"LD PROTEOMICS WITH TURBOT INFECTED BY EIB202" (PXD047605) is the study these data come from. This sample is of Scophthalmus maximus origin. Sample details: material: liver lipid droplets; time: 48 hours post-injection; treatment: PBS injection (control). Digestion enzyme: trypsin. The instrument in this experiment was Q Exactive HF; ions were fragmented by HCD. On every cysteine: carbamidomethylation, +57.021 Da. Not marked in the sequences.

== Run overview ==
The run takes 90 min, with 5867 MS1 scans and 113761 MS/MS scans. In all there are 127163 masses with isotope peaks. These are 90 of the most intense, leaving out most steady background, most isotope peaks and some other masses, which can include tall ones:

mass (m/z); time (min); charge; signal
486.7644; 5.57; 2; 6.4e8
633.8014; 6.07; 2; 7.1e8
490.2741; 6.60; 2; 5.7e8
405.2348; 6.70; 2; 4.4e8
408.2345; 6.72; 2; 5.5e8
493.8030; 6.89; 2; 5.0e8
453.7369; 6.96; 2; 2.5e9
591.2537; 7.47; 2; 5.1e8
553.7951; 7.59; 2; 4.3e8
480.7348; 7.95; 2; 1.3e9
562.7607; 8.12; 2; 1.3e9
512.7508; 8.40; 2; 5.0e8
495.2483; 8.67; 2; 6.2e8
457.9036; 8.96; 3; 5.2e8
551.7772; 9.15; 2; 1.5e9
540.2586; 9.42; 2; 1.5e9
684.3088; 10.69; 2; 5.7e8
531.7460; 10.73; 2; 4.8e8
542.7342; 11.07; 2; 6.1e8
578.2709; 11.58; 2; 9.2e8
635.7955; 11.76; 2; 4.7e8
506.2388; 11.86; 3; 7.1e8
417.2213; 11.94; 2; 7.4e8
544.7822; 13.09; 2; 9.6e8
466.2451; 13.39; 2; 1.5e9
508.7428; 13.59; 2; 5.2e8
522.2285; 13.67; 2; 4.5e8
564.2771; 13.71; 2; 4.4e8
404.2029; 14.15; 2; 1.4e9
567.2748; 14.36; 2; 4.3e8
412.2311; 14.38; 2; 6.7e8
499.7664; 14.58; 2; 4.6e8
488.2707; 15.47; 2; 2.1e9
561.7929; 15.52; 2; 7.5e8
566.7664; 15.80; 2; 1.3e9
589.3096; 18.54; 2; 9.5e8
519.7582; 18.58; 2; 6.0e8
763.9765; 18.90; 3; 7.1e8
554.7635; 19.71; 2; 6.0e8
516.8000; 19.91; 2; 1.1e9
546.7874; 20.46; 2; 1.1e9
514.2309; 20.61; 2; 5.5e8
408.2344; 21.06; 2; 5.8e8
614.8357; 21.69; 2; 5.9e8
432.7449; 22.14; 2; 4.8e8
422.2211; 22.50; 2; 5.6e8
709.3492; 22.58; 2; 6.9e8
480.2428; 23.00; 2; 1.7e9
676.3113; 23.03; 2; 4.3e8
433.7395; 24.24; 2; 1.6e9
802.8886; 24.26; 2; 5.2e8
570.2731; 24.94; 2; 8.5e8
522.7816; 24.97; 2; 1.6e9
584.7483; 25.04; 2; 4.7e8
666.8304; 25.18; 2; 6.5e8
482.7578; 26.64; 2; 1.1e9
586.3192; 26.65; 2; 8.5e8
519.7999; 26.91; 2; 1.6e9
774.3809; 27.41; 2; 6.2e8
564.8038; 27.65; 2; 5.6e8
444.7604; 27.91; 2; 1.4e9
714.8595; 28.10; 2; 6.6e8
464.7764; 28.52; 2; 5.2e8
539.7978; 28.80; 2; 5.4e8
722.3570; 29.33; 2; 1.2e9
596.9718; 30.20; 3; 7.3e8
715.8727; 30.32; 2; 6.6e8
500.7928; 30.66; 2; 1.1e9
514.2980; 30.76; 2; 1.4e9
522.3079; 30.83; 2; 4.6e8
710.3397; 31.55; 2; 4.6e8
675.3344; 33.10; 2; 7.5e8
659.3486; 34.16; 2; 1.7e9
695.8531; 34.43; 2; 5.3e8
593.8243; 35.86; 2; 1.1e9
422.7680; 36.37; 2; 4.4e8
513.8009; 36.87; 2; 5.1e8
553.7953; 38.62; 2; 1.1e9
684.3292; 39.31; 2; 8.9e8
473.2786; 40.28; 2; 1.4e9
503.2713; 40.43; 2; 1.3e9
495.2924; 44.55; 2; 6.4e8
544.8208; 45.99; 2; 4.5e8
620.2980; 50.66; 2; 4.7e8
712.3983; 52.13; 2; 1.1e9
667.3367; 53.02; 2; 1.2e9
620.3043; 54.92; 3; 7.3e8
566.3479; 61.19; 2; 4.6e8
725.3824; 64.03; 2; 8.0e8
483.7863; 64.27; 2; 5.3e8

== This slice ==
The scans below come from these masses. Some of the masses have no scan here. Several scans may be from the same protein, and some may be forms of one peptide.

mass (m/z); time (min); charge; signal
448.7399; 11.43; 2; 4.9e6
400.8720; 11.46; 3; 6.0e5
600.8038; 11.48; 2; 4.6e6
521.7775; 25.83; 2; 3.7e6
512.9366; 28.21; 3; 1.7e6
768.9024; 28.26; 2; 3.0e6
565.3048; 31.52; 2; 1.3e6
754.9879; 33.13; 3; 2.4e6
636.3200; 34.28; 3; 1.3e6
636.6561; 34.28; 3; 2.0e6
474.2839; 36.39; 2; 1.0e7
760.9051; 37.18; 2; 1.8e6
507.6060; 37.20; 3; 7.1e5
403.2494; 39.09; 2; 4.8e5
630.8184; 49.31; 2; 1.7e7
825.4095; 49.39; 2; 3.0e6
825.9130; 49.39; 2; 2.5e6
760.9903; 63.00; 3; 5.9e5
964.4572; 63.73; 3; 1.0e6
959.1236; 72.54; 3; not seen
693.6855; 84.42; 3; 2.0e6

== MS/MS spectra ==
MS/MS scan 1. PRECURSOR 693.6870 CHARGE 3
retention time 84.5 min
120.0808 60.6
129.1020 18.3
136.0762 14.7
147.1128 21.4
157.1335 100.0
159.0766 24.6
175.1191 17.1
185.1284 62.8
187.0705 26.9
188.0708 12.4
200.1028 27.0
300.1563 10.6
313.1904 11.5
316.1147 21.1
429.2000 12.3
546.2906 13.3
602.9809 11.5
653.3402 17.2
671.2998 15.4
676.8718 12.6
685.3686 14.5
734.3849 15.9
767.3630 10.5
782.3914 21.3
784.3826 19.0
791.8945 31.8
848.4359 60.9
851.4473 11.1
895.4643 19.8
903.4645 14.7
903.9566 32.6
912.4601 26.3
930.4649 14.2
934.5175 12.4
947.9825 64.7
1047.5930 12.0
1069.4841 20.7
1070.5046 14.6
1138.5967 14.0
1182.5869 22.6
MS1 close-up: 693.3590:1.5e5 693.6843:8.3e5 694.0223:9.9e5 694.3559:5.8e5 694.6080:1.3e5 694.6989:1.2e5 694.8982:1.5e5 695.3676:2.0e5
Explained peaks:
m/z 147.1128: y_1
m/z 546.2906: y_5
m/z 1069.4841: y_9
m/z 1182.5869: y_10
m/z 187.0705: b_2
m/z 316.1147: b_3
m/z 429.2000: b_4
m/z 671.2998: b_6
m/z 784.3826: b_7
m/z 129.1020: y_1-H2O
m/z 767.3630: b_7-NH3
m/z 159.0766: a_2
m/z 120.0808: F immonium
Candidate: DAELQNLLLDNFFNDAVK
Estimated confidence: 99%

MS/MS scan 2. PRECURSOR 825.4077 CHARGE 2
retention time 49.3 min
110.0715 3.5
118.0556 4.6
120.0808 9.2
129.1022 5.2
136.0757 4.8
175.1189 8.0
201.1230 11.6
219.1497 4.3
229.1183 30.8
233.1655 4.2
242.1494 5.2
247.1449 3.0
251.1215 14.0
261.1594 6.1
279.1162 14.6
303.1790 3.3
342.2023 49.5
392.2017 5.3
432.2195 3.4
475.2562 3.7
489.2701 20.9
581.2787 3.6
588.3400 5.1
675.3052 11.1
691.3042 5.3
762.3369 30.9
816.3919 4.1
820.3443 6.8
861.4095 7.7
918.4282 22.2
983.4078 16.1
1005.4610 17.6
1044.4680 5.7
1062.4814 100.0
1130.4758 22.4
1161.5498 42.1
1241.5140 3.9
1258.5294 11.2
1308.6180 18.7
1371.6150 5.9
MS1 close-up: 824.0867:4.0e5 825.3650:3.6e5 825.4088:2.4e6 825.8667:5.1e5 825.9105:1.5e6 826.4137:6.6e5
Explained peaks:
m/z 175.1189: y_1
m/z 303.1790: y_3
m/z 432.2195: y_4
m/z 675.3052: y_7
m/z 762.3369: y_8
m/z 861.4095: y_9
m/z 918.4282: y_10
m/z 1005.4610: y_11
m/z 1062.4814: y_12
m/z 1161.5498: y_13
m/z 581.2787: y_13++
m/z 1308.6180: y_14
m/z 229.1183: b_2
m/z 342.2023: b_3
m/z 489.2701: b_4
m/z 588.3400: b_5
m/z 1044.4680: y_12-H2O
m/z 201.1230: a_2
m/z 219.1497: int FV-CO
m/z 233.1655: int LF-CO
m/z 247.1449: int FV
m/z 261.1594: int LF
m/z 120.0808: F immonium
Candidate: DLLFVGSGVSGGEEGAR
Estimated confidence: 99%
Looks chimeric with: MFLQFYENESGER, charge 2, m/z 825.37; its peaks: b_2 279.1162, b_3 392.2017, y_6 691.3042, y_7 820.3443, y_8 983.4078, y_9 1130.4758, y_10 1258.5294, y_11 1371.6150

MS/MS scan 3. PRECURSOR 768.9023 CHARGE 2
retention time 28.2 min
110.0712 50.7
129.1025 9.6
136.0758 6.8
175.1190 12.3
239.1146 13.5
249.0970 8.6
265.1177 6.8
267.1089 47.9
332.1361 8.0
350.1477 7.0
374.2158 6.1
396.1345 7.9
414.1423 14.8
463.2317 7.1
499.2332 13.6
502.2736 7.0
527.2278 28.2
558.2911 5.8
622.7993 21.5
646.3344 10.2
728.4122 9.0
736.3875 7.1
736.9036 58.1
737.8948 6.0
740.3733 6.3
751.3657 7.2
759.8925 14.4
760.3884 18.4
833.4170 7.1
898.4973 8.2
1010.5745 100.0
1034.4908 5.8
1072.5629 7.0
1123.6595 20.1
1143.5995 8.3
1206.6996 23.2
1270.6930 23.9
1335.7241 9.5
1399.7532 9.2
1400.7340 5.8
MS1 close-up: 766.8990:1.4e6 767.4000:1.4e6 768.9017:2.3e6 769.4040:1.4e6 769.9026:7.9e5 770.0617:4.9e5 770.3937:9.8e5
Explained peaks:
m/z 175.1190: y_1
m/z 374.2158: y_3
m/z 502.2736: y_4
m/z 1010.5745: y_9
m/z 1123.6595: y_10
m/z 1270.6930: y_11
m/z 267.1089: b_2
m/z 414.1423: b_3
m/z 527.2278: b_4
m/z 1206.6996: y_11-CH4SO
m/z 249.0970: b_2-H2O
m/z 350.1477: b_3-CH4SO
m/z 396.1345: b_3-H2O
m/z 463.2317: b_4-CH4SO
m/z 239.1146: a_2
m/z 499.2332: a_4
m/z 736.9036: p-CH4SO++
m/z 759.8925: p-H2O++
m/z 760.3884: p-NH3++
m/z 110.0712: H immonium
Candidate: HEM(ox)LPANLLQAQR
Estimated confidence: 99%

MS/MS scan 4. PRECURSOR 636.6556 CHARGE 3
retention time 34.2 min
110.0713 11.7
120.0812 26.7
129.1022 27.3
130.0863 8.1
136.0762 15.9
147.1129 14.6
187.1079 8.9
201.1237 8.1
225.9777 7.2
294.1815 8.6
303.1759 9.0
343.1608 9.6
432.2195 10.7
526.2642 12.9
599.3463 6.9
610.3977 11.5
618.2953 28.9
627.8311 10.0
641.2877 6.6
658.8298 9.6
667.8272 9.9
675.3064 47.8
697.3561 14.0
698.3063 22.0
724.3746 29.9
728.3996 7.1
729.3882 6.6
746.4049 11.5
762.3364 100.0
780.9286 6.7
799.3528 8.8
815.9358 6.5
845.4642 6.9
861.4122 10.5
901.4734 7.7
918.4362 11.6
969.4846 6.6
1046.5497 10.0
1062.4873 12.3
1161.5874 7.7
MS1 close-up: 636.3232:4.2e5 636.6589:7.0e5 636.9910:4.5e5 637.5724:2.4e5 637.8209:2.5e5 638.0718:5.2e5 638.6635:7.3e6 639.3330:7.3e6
Explained peaks:
m/z 303.1759: y_3
m/z 432.2195: y_4
m/z 618.2953: y_6
m/z 675.3064: y_7
m/z 762.3364: y_8
m/z 861.4122: y_9
m/z 918.4362: y_10
m/z 1062.4873: y_12
m/z 599.3463: b_5
m/z 746.4049: b_6
m/z 845.4642: b_7
m/z 1046.5497: b_10
m/z 728.3996: b_6-H2O
m/z 729.3882: b_6-NH3
m/z 187.1079: int VS
m/z 120.0812: F immonium
Candidate: EKDLLFVGSGVSGGEEGAR selected as M+1
Estimated confidence: 98%

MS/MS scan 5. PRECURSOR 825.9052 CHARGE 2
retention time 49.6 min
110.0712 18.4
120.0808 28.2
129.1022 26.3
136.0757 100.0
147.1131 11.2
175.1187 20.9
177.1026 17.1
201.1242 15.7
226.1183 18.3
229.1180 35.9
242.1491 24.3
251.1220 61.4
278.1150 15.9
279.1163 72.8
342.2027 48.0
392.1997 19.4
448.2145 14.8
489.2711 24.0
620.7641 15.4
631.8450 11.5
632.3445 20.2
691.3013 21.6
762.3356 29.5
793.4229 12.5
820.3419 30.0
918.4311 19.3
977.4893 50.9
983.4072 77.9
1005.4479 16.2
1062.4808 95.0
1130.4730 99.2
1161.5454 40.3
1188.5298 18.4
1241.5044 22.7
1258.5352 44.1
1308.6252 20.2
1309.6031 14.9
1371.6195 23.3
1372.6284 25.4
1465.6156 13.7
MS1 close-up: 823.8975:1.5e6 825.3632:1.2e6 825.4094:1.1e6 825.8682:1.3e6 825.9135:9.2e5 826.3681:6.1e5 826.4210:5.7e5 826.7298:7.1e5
Explained peaks:
m/z 175.1187: y_1
m/z 762.3356: y_8
m/z 918.4311: y_10
m/z 1005.4479: y_11
m/z 1062.4808: y_12
m/z 1161.5454: y_13
m/z 1308.6252: y_14
m/z 229.1180: b_2
m/z 342.2027: b_3
m/z 489.2711: b_4
m/z 201.1242: a_2
m/z 120.0808: F immonium
Candidate: DLLFVGSGVSGGEEGAR selected as M+1
Estimated confidence: 90%

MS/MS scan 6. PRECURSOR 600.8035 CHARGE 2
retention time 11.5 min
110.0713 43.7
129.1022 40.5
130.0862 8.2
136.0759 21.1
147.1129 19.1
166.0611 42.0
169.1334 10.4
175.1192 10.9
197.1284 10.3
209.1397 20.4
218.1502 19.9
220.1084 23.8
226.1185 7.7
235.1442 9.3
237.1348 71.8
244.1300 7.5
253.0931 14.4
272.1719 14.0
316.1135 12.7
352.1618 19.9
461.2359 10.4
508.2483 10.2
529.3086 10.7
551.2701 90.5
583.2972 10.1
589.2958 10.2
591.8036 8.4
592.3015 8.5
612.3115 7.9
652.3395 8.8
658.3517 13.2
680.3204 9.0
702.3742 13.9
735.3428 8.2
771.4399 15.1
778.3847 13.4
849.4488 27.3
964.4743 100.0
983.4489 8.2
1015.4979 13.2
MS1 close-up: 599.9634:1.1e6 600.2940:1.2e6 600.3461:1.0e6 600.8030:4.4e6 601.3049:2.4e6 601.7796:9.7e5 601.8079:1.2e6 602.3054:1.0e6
Explained peaks:
m/z 147.1129: y_1
m/z 218.1502: y_2
m/z 461.2359: y_4
m/z 589.2958: y_5
m/z 702.3742: y_6
m/z 849.4488: y_7
m/z 964.4743: y_8
m/z 551.2701: y_9++
m/z 237.1348: b_2
m/z 352.1618: b_3
m/z 612.3115: b_5
m/z 129.1022: y_1-H2O
m/z 130.0862: y_1-NH3
m/z 209.1397: a_2
m/z 591.8036: p-H2O++
m/z 253.0931: int HD
m/z 110.0713: H immonium
m/z 592.3015: p-H2O++ 13C
Candidate: VHDFLQNEAK
Estimated confidence: 99%

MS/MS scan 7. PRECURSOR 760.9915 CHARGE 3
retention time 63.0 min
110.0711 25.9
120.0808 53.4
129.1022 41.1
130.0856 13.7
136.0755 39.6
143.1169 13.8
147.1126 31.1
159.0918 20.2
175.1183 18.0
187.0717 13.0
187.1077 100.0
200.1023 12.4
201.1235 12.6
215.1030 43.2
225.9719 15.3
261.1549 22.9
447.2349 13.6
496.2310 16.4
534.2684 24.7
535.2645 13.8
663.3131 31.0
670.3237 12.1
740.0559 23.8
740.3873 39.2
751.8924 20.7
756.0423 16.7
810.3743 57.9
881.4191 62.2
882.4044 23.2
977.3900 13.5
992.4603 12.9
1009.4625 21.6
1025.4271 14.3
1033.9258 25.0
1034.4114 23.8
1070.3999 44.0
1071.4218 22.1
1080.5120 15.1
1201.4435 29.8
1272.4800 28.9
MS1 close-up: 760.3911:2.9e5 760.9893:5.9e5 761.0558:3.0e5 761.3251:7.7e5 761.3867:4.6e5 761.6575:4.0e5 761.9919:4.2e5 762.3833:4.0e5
Explained peaks:
m/z 147.1126: y_1
m/z 261.1549: y_2
m/z 447.2349: y_3
m/z 534.2684: y_4
m/z 663.3131: y_5
m/z 810.3743: y_6
m/z 881.4191: y_7
m/z 1009.4625: y_8
m/z 1080.5120: y_9
m/z 977.3900: y_16++
m/z 1033.9258: y_17++
m/z 215.1030: b_2
m/z 1070.3999: b_9
m/z 1201.4435: b_10
m/z 1272.4800: b_11
m/z 129.1022: y_1-H2O
m/z 130.0856: y_1-NH3
m/z 992.4603: y_8-NH3
m/z 496.2310: y_8-H2O++
m/z 1025.4271: y_17-NH3++
m/z 187.1077: a_2
m/z 200.1023: int AQ
m/z 110.0711: H immonium
m/z 120.0808: F immonium
m/z 159.0918: W immonium
Candidate: DVLDMDHDEMAQAFESWNK
Estimated confidence: 99%

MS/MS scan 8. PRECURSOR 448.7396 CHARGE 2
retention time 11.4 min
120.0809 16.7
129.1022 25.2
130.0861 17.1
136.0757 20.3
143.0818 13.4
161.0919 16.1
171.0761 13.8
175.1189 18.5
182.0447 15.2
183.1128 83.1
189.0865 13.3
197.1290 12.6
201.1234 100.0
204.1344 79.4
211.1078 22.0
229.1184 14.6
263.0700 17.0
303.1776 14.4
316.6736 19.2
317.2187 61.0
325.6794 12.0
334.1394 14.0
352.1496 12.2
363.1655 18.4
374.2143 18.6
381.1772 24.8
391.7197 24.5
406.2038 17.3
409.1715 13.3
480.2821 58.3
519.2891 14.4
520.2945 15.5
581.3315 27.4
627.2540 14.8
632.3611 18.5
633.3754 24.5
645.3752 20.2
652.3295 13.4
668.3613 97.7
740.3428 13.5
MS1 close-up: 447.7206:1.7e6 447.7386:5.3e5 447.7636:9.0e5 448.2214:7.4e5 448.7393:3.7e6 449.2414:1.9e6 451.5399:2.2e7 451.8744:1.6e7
Explained peaks:
m/z 204.1344: y_2
m/z 317.2187: y_3
m/z 480.2821: y_4
m/z 129.1022: y_1-H2O
m/z 130.0861: y_1-NH3
m/z 189.0865: a_2
m/z 136.0757: Y immonium
Candidate: ESSIYIGK
Estimated confidence: 65%

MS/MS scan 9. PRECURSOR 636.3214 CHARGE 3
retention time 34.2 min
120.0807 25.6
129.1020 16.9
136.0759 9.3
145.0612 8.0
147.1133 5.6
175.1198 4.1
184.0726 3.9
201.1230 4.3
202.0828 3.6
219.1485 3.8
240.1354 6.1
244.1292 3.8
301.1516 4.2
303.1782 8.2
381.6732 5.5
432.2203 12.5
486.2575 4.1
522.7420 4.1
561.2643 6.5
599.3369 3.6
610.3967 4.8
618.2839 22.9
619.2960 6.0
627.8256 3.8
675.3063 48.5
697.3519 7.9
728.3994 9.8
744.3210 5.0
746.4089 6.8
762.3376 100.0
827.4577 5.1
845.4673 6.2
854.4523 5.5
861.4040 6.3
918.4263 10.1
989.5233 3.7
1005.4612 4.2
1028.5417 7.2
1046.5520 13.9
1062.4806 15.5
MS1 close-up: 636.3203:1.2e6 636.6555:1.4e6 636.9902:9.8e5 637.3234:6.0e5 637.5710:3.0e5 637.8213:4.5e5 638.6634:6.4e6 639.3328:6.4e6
Compared with scan 2, this peptide measures about 257.14 Da heavier. Shared peaks include that scan's y_3, y_4, y_7, y_8, y_9, y_10, y_11 and y_12. Moved by the same mass: scan 2's b_2 to 486.2575 (b_4 here), b_3 to 599.3369 (b_5 here), b_4 to 746.4089 (b_6 here), b_5 to 845.4673 (b_7 here).
Explained peaks:
m/z 175.1198: y_1
m/z 303.1782: y_3
m/z 432.2203: y_4
m/z 561.2643: y_5
m/z 618.2839: y_6
m/z 675.3063: y_7
m/z 762.3376: y_8
m/z 381.6732: y_8++
m/z 861.4040: y_9
m/z 918.4263: y_10
m/z 1005.4612: y_11
m/z 1062.4806: y_12
m/z 486.2575: b_4
m/z 599.3369: b_5
m/z 746.4089: b_6
m/z 845.4673: b_7
m/z 989.5233: b_9
m/z 1046.5520: b_10
m/z 744.3210: y_8-H2O
m/z 522.7420: y_12-H2O++
m/z 240.1354: b_2-H2O
m/z 728.3994: b_6-H2O
m/z 827.4577: b_7-H2O
m/z 1028.5417: b_10-H2O
m/z 145.0612: int GS
m/z 184.0726: int GSG-H2O
m/z 202.0828: int GSG
m/z 244.1292: int KD
m/z 301.1516: int VGSG
m/z 120.0807: F immonium
Candidate: EKDLLFVGSGVSGGEEGAR
Estimated confidence: 99%

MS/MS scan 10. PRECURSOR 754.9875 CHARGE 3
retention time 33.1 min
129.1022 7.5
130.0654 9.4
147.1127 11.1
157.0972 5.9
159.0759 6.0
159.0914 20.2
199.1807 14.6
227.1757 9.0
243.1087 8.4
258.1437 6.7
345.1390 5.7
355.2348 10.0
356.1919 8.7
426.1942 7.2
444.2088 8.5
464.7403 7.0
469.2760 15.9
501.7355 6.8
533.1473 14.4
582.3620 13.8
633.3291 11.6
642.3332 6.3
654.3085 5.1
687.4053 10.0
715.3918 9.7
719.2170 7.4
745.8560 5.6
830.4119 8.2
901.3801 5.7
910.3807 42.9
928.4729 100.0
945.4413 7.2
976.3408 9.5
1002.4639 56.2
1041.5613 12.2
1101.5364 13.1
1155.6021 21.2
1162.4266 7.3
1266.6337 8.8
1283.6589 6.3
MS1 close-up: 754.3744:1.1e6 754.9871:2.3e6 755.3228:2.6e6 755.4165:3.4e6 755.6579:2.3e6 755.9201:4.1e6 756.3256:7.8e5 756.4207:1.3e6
Explained peaks:
m/z 147.1127: y_1
m/z 715.3918: y_7
m/z 830.4119: y_8
m/z 945.4413: y_9
m/z 1002.4639: y_10
m/z 501.7355: y_10++
m/z 1101.5364: y_11
m/z 910.3807: y_16++
m/z 157.0972: b_2
m/z 258.1437: b_3
m/z 444.2088: b_5
m/z 976.3408: b_9
m/z 1162.4266: b_10
m/z 901.3801: y_16-H2O++
m/z 426.1942: b_5-H2O
m/z 129.1022: a_2
m/z 159.0759: int GT
m/z 345.1390: int GTGE
m/z 533.1473: int PCCD
m/z 159.0914: W immonium
Candidate: VGTGEPCCDWVGDDGAGHFVK
Estimated confidence: 99%
Looks chimeric with: IIQNLPDNDLVQK, charge 2, m/z 755.42; its peaks: b_2 227.1757, b_3 355.2348, b_4 469.2760, b_5 582.3620, y_8 928.4729, y_9 1041.5613, y_10 1155.6021, y_11 1283.6589

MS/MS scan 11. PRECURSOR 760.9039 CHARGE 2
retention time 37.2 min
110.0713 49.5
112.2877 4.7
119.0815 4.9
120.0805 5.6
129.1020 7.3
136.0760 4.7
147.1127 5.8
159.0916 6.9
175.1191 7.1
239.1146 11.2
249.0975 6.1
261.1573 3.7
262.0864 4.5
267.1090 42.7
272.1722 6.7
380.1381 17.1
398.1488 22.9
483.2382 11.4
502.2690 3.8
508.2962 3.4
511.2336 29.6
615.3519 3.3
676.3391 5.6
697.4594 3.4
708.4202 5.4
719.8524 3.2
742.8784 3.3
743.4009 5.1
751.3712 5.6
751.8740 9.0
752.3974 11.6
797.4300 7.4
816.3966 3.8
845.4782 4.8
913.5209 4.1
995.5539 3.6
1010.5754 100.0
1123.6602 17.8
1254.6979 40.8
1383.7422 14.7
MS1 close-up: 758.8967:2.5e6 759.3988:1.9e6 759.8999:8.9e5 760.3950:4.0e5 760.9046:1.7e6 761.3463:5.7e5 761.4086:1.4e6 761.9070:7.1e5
Compared with scan 3, the neutral mass is about 16.00 Da lighter. The peaks in common include scan 3's b_2, y_1, y_4, y_9 and y_10. Shifted by that mass: that scan's b_3 to 398.1488, b_4 to 511.2336, y_11 to 1254.6979.
Explained peaks:
m/z 175.1191: y_1
m/z 502.2690: y_4
m/z 615.3519: y_5
m/z 913.5209: y_8
m/z 1010.5754: y_9
m/z 1123.6602: y_10
m/z 1254.6979: y_11
m/z 1383.7422: y_12
m/z 267.1090: b_2
m/z 398.1488: b_3
m/z 511.2336: b_4
m/z 249.0975: b_2-H2O
m/z 380.1381: b_3-H2O
m/z 239.1146: a_2
m/z 483.2382: a_4
m/z 752.3974: p-NH3++
m/z 110.0713: H immonium
Candidate: HEMLPANLLQAQR
Estimated confidence: 99%

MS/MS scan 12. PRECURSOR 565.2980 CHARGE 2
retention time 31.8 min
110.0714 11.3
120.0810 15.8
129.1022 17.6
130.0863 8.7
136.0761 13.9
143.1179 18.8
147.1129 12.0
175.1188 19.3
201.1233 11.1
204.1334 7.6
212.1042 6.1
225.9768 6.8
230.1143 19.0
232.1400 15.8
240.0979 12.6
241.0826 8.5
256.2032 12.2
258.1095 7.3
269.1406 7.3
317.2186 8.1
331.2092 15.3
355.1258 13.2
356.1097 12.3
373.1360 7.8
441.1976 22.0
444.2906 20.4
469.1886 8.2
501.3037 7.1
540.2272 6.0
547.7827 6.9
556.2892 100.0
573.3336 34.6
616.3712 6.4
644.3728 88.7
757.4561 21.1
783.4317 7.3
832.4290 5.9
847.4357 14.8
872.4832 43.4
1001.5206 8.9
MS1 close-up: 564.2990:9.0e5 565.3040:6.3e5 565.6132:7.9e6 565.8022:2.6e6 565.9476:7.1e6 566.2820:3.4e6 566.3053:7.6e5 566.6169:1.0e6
Explained peaks:
m/z 175.1188: y_1
m/z 232.1400: y_2
m/z 331.2092: y_3
m/z 444.2906: y_4
m/z 573.3336: y_5
m/z 644.3728: y_6
m/z 757.4561: y_7
m/z 872.4832: y_8
m/z 1001.5206: y_9
m/z 258.1095: b_2
m/z 373.1360: b_3
m/z 240.0979: b_2-H2O
m/z 241.0826: b_2-NH3
m/z 355.1258: b_3-H2O
m/z 356.1097: b_3-NH3
m/z 469.1886: b_4-NH3
m/z 540.2272: b_5-NH3
m/z 230.1143: a_2
m/z 556.2892: p-H2O++
Candidate: QEDIAEIVGR
Estimated confidence: 99%

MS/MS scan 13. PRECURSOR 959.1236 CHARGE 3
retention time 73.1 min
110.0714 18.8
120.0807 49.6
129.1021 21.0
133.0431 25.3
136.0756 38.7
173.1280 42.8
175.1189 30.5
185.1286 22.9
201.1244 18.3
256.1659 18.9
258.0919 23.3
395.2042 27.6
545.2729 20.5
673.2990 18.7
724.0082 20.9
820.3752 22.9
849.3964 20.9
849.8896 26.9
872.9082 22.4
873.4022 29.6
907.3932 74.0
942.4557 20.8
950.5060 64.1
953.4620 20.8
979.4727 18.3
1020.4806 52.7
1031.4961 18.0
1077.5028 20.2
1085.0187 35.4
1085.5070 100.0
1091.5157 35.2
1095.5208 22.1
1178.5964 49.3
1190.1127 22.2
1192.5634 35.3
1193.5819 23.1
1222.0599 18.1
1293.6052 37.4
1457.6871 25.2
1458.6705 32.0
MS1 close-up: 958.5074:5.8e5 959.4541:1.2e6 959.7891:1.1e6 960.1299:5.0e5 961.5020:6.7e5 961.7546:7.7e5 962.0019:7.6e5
Explained peaks:
m/z 175.1189: y_1
m/z 395.2042: y_3
m/z 673.2990: y_5
m/z 907.3932: y_7
m/z 1020.4806: y_8
m/z 1091.5157: y_9
m/z 1192.5634: y_10
m/z 1293.6052: y_11
m/z 849.3964: y_14++
m/z 201.1244: b_2
m/z 950.5060: b_10
m/z 1178.5964: b_12
m/z 1222.0599: y_21-NH3++
m/z 173.1280: a_2
m/z 185.1286: int AL
m/z 258.0919: int PC
m/z 110.0714: H immonium
m/z 120.0807: F immonium
m/z 133.0431: C(cam) immonium
m/z 136.0756: Y immonium
Candidate: TVGTGVQHGIPMPCFTTALSFYDGYR
Estimated confidence: 90%

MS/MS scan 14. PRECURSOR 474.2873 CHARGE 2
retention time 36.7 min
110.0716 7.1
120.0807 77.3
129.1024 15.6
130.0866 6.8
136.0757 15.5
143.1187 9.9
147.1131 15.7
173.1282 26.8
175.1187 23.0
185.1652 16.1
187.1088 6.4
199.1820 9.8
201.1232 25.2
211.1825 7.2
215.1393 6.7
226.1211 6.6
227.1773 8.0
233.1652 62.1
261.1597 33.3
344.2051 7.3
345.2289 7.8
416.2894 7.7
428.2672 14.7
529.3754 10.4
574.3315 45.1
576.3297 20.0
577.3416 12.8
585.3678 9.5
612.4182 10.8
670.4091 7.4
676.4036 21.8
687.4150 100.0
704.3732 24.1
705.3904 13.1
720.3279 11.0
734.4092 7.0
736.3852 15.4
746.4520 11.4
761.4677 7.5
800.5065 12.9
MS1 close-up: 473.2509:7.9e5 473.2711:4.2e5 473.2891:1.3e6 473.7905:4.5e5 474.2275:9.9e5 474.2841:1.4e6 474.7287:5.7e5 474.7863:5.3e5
Explained peaks: no ion series assigned
Candidate: none found

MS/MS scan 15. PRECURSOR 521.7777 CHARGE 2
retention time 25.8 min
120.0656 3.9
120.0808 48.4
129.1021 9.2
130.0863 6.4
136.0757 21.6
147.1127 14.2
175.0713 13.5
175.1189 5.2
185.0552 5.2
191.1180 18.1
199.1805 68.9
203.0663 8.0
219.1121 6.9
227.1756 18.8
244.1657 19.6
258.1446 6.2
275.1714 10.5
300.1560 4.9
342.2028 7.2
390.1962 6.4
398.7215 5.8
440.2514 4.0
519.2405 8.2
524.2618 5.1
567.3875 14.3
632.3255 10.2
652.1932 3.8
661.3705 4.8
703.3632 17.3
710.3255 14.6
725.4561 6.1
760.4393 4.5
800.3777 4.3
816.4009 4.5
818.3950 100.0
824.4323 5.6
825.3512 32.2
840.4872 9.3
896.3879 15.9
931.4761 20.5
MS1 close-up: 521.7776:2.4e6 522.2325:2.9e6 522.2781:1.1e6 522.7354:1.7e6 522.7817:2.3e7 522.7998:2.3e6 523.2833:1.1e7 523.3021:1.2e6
Explained peaks:
m/z 147.1127: y_1
m/z 244.1657: y_2
m/z 567.3875: y_5
m/z 725.4561: y_7
m/z 840.4872: y_8
m/z 203.0663: b_2
m/z 129.1021: y_1-H2O
m/z 130.0863: y_1-NH3
m/z 185.0552: b_2-H2O
m/z 175.0713: a_2
Candidate: DSDGTPLLPK
Estimated confidence: 90%
Looks chimeric with: FADGEWYR, charge 2, m/z 522.23; its peaks: y_1 175.1189, b_2 219.1121, y_3 524.2618, y_5 710.3255, y_6 825.3512, y_7 896.3879

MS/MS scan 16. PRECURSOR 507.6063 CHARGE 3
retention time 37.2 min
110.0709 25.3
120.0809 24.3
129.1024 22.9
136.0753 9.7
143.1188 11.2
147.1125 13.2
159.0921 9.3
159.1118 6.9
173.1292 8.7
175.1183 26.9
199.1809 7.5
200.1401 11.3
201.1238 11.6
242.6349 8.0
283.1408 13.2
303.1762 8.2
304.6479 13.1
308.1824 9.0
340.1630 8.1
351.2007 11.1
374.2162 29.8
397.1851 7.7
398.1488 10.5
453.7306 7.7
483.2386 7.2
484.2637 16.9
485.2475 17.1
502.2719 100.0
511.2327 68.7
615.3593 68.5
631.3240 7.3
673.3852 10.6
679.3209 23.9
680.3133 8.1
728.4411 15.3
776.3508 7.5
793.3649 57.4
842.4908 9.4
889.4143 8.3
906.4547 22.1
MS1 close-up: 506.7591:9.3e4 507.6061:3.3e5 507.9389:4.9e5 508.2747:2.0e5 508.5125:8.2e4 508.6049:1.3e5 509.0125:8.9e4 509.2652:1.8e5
Same neutral mass as scan 11, in a different charge state and at about the same time. Recurring here: that scan's b_3, b_4, y_1, y_4 and y_5.
Explained peaks:
m/z 175.1183: y_1
m/z 303.1762: y_2
m/z 374.2162: y_3
m/z 502.2719: y_4
m/z 615.3593: y_5
m/z 308.1824: y_5++
m/z 728.4411: y_6
m/z 842.4908: y_7
m/z 398.1488: b_3
m/z 511.2327: b_4
m/z 304.6479: b_5++
m/z 679.3209: b_6
m/z 340.1630: b_6++
m/z 793.3649: b_7
m/z 397.1851: b_7++
m/z 906.4547: b_8
m/z 453.7306: b_8++
m/z 484.2637: y_4-H2O
m/z 485.2475: y_4-NH3
m/z 776.3508: b_7-NH3
m/z 889.4143: b_8-NH3
m/z 483.2386: a_4
m/z 283.1408: int PAN
m/z 110.0709: H immonium
Candidate: HEMLPANLLQAQR
Estimated confidence: 99%

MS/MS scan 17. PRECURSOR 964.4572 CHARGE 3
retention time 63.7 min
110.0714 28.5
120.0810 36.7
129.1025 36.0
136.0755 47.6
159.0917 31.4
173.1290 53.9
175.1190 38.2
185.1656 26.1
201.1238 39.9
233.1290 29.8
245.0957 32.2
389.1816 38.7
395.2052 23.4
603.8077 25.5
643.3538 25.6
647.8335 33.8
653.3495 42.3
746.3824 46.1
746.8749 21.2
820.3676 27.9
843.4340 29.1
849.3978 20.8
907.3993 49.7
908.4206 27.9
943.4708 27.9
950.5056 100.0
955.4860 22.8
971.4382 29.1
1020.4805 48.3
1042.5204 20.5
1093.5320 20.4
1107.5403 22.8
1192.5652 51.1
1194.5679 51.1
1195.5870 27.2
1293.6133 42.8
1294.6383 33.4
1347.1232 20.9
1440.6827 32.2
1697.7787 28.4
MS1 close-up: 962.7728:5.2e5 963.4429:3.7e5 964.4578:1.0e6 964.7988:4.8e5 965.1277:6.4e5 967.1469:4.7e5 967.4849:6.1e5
Against scan 13, the neutral mass is about 16.00 Da heavier. The peaks in common include that scan's b_10, y_1, y_3, y_7, y_8, y_10, y_11 and y_14++.
Explained peaks:
m/z 175.1190: y_1
m/z 395.2052: y_3
m/z 820.3676: y_6
m/z 907.3993: y_7
m/z 1020.4805: y_8
m/z 1192.5652: y_10
m/z 1293.6133: y_11
m/z 1440.6827: y_12
m/z 1697.7787: y_14
m/z 849.3978: y_14++
m/z 971.4382: y_16++
m/z 201.1238: b_2
m/z 643.3538: b_7
m/z 950.5056: b_10
m/z 173.1290: a_2
m/z 245.0957: int PM(ox)
m/z 110.0714: H immonium
m/z 120.0810: F immonium
m/z 136.0755: Y immonium
Candidate: TVGTGVQHGIPM(ox)PCFTTALSFYDGYR
Estimated confidence: 90%

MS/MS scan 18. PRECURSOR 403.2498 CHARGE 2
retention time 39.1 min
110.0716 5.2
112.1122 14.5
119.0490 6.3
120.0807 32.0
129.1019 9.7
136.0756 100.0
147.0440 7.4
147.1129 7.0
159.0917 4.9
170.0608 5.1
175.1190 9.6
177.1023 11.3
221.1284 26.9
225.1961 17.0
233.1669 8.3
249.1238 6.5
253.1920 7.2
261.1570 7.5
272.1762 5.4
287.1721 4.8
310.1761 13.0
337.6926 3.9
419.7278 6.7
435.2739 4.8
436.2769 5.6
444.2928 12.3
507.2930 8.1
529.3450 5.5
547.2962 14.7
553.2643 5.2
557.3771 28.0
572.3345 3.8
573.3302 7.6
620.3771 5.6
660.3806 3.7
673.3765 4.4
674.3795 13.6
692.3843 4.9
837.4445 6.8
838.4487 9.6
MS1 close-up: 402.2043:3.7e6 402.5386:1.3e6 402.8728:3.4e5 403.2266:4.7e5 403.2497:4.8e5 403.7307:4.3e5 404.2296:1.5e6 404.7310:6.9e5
Explained peaks:
m/z 175.1190: y_1
m/z 444.2928: y_4
m/z 557.3771: y_5
m/z 249.1238: b_2
m/z 221.1284: a_2
m/z 120.0807: F immonium
Candidate: TFLGVIR
Estimated confidence: 95%

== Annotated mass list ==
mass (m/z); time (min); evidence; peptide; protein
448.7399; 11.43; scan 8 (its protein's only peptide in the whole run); ESSIYIGK (uncertain); Putative CUB domain-containing protein 1-like (A0A2U9CXH1), if the peptide is right (rests on one peptide)
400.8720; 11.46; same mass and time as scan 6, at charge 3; VHDFLQNEAK; 6-phosphogluconate dehydrogenase, decarboxylating (A0A6A4SQW3)
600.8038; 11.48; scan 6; VHDFLQNEAK; 6-phosphogluconate dehydrogenase, decarboxylating (A0A6A4SQW3)
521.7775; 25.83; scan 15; DSDGTPLLPK; 6-phosphogluconate dehydrogenase, decarboxylating (A0A6A4SQW3)
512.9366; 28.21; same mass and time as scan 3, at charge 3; HEM(ox)LPANLLQAQR; 6-phosphogluconate dehydrogenase, decarboxylating (A0A6A4SQW3)
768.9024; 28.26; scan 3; HEM(ox)LPANLLQAQR; 6-phosphogluconate dehydrogenase, decarboxylating (A0A6A4SQW3)
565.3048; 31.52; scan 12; QEDIAEIVGR; 6-phosphogluconate dehydrogenase, decarboxylating (A0A6A4SQW3)
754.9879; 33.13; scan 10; VGTGEPCCDWVGDDGAGHFVK; 6-phosphogluconate dehydrogenase, decarboxylating (A0A6A4SQW3)
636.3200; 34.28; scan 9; EKDLLFVGSGVSGGEEGAR; 6-phosphogluconate dehydrogenase, decarboxylating (A0A6A4SQW3)
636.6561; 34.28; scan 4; EKDLLFVGSGVSGGEEGAR selected as M+1; 6-phosphogluconate dehydrogenase, decarboxylating (A0A6A4SQW3)
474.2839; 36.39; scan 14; unknown; -
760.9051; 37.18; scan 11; HEMLPANLLQAQR; 6-phosphogluconate dehydrogenase, decarboxylating (A0A6A4SQW3)
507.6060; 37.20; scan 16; HEMLPANLLQAQR; 6-phosphogluconate dehydrogenase, decarboxylating (A0A6A4SQW3)
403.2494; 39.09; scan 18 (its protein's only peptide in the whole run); TFLGVIR; Mitochondrial ornithine transporter 1-like (A0A6A4SCV7) (rests on one peptide)
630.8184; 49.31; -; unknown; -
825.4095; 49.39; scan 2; DLLFVGSGVSGGEEGAR; 6-phosphogluconate dehydrogenase, decarboxylating (A0A6A4SQW3)
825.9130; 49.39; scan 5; DLLFVGSGVSGGEEGAR selected as M+1; 6-phosphogluconate dehydrogenase, decarboxylating (A0A6A4SQW3)
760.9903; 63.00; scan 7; DVLDMDHDEMAQAFESWNK; 6-phosphogluconate dehydrogenase, decarboxylating (A0A6A4SQW3)
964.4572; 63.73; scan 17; TVGTGVQHGIPM(ox)PCFTTALSFYDGYR; 6-phosphogluconate dehydrogenase, decarboxylating (A0A6A4SQW3)
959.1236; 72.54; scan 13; TVGTGVQHGIPMPCFTTALSFYDGYR; 6-phosphogluconate dehydrogenase, decarboxylating (A0A6A4SQW3)
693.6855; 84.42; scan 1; DAELQNLLLDNFFNDAVK; 6-phosphogluconate dehydrogenase, decarboxylating (A0A6A4SQW3)

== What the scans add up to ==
- Scans 1, 2, 3, 4, 5, 6, 7, 9, 10, 11, 12, 13, 15, 16 and 17: 10 peptides of 6-phosphogluconate dehydrogenase, decarboxylating (F2P81_011705, A0A6A4SQW3). These scans cover residues 166-175, 3331-3340, 3410-3428, 3456-3476, 3499-3517, 3536-3545, 3675-3692 and 3701-3739 of its 3775 residues.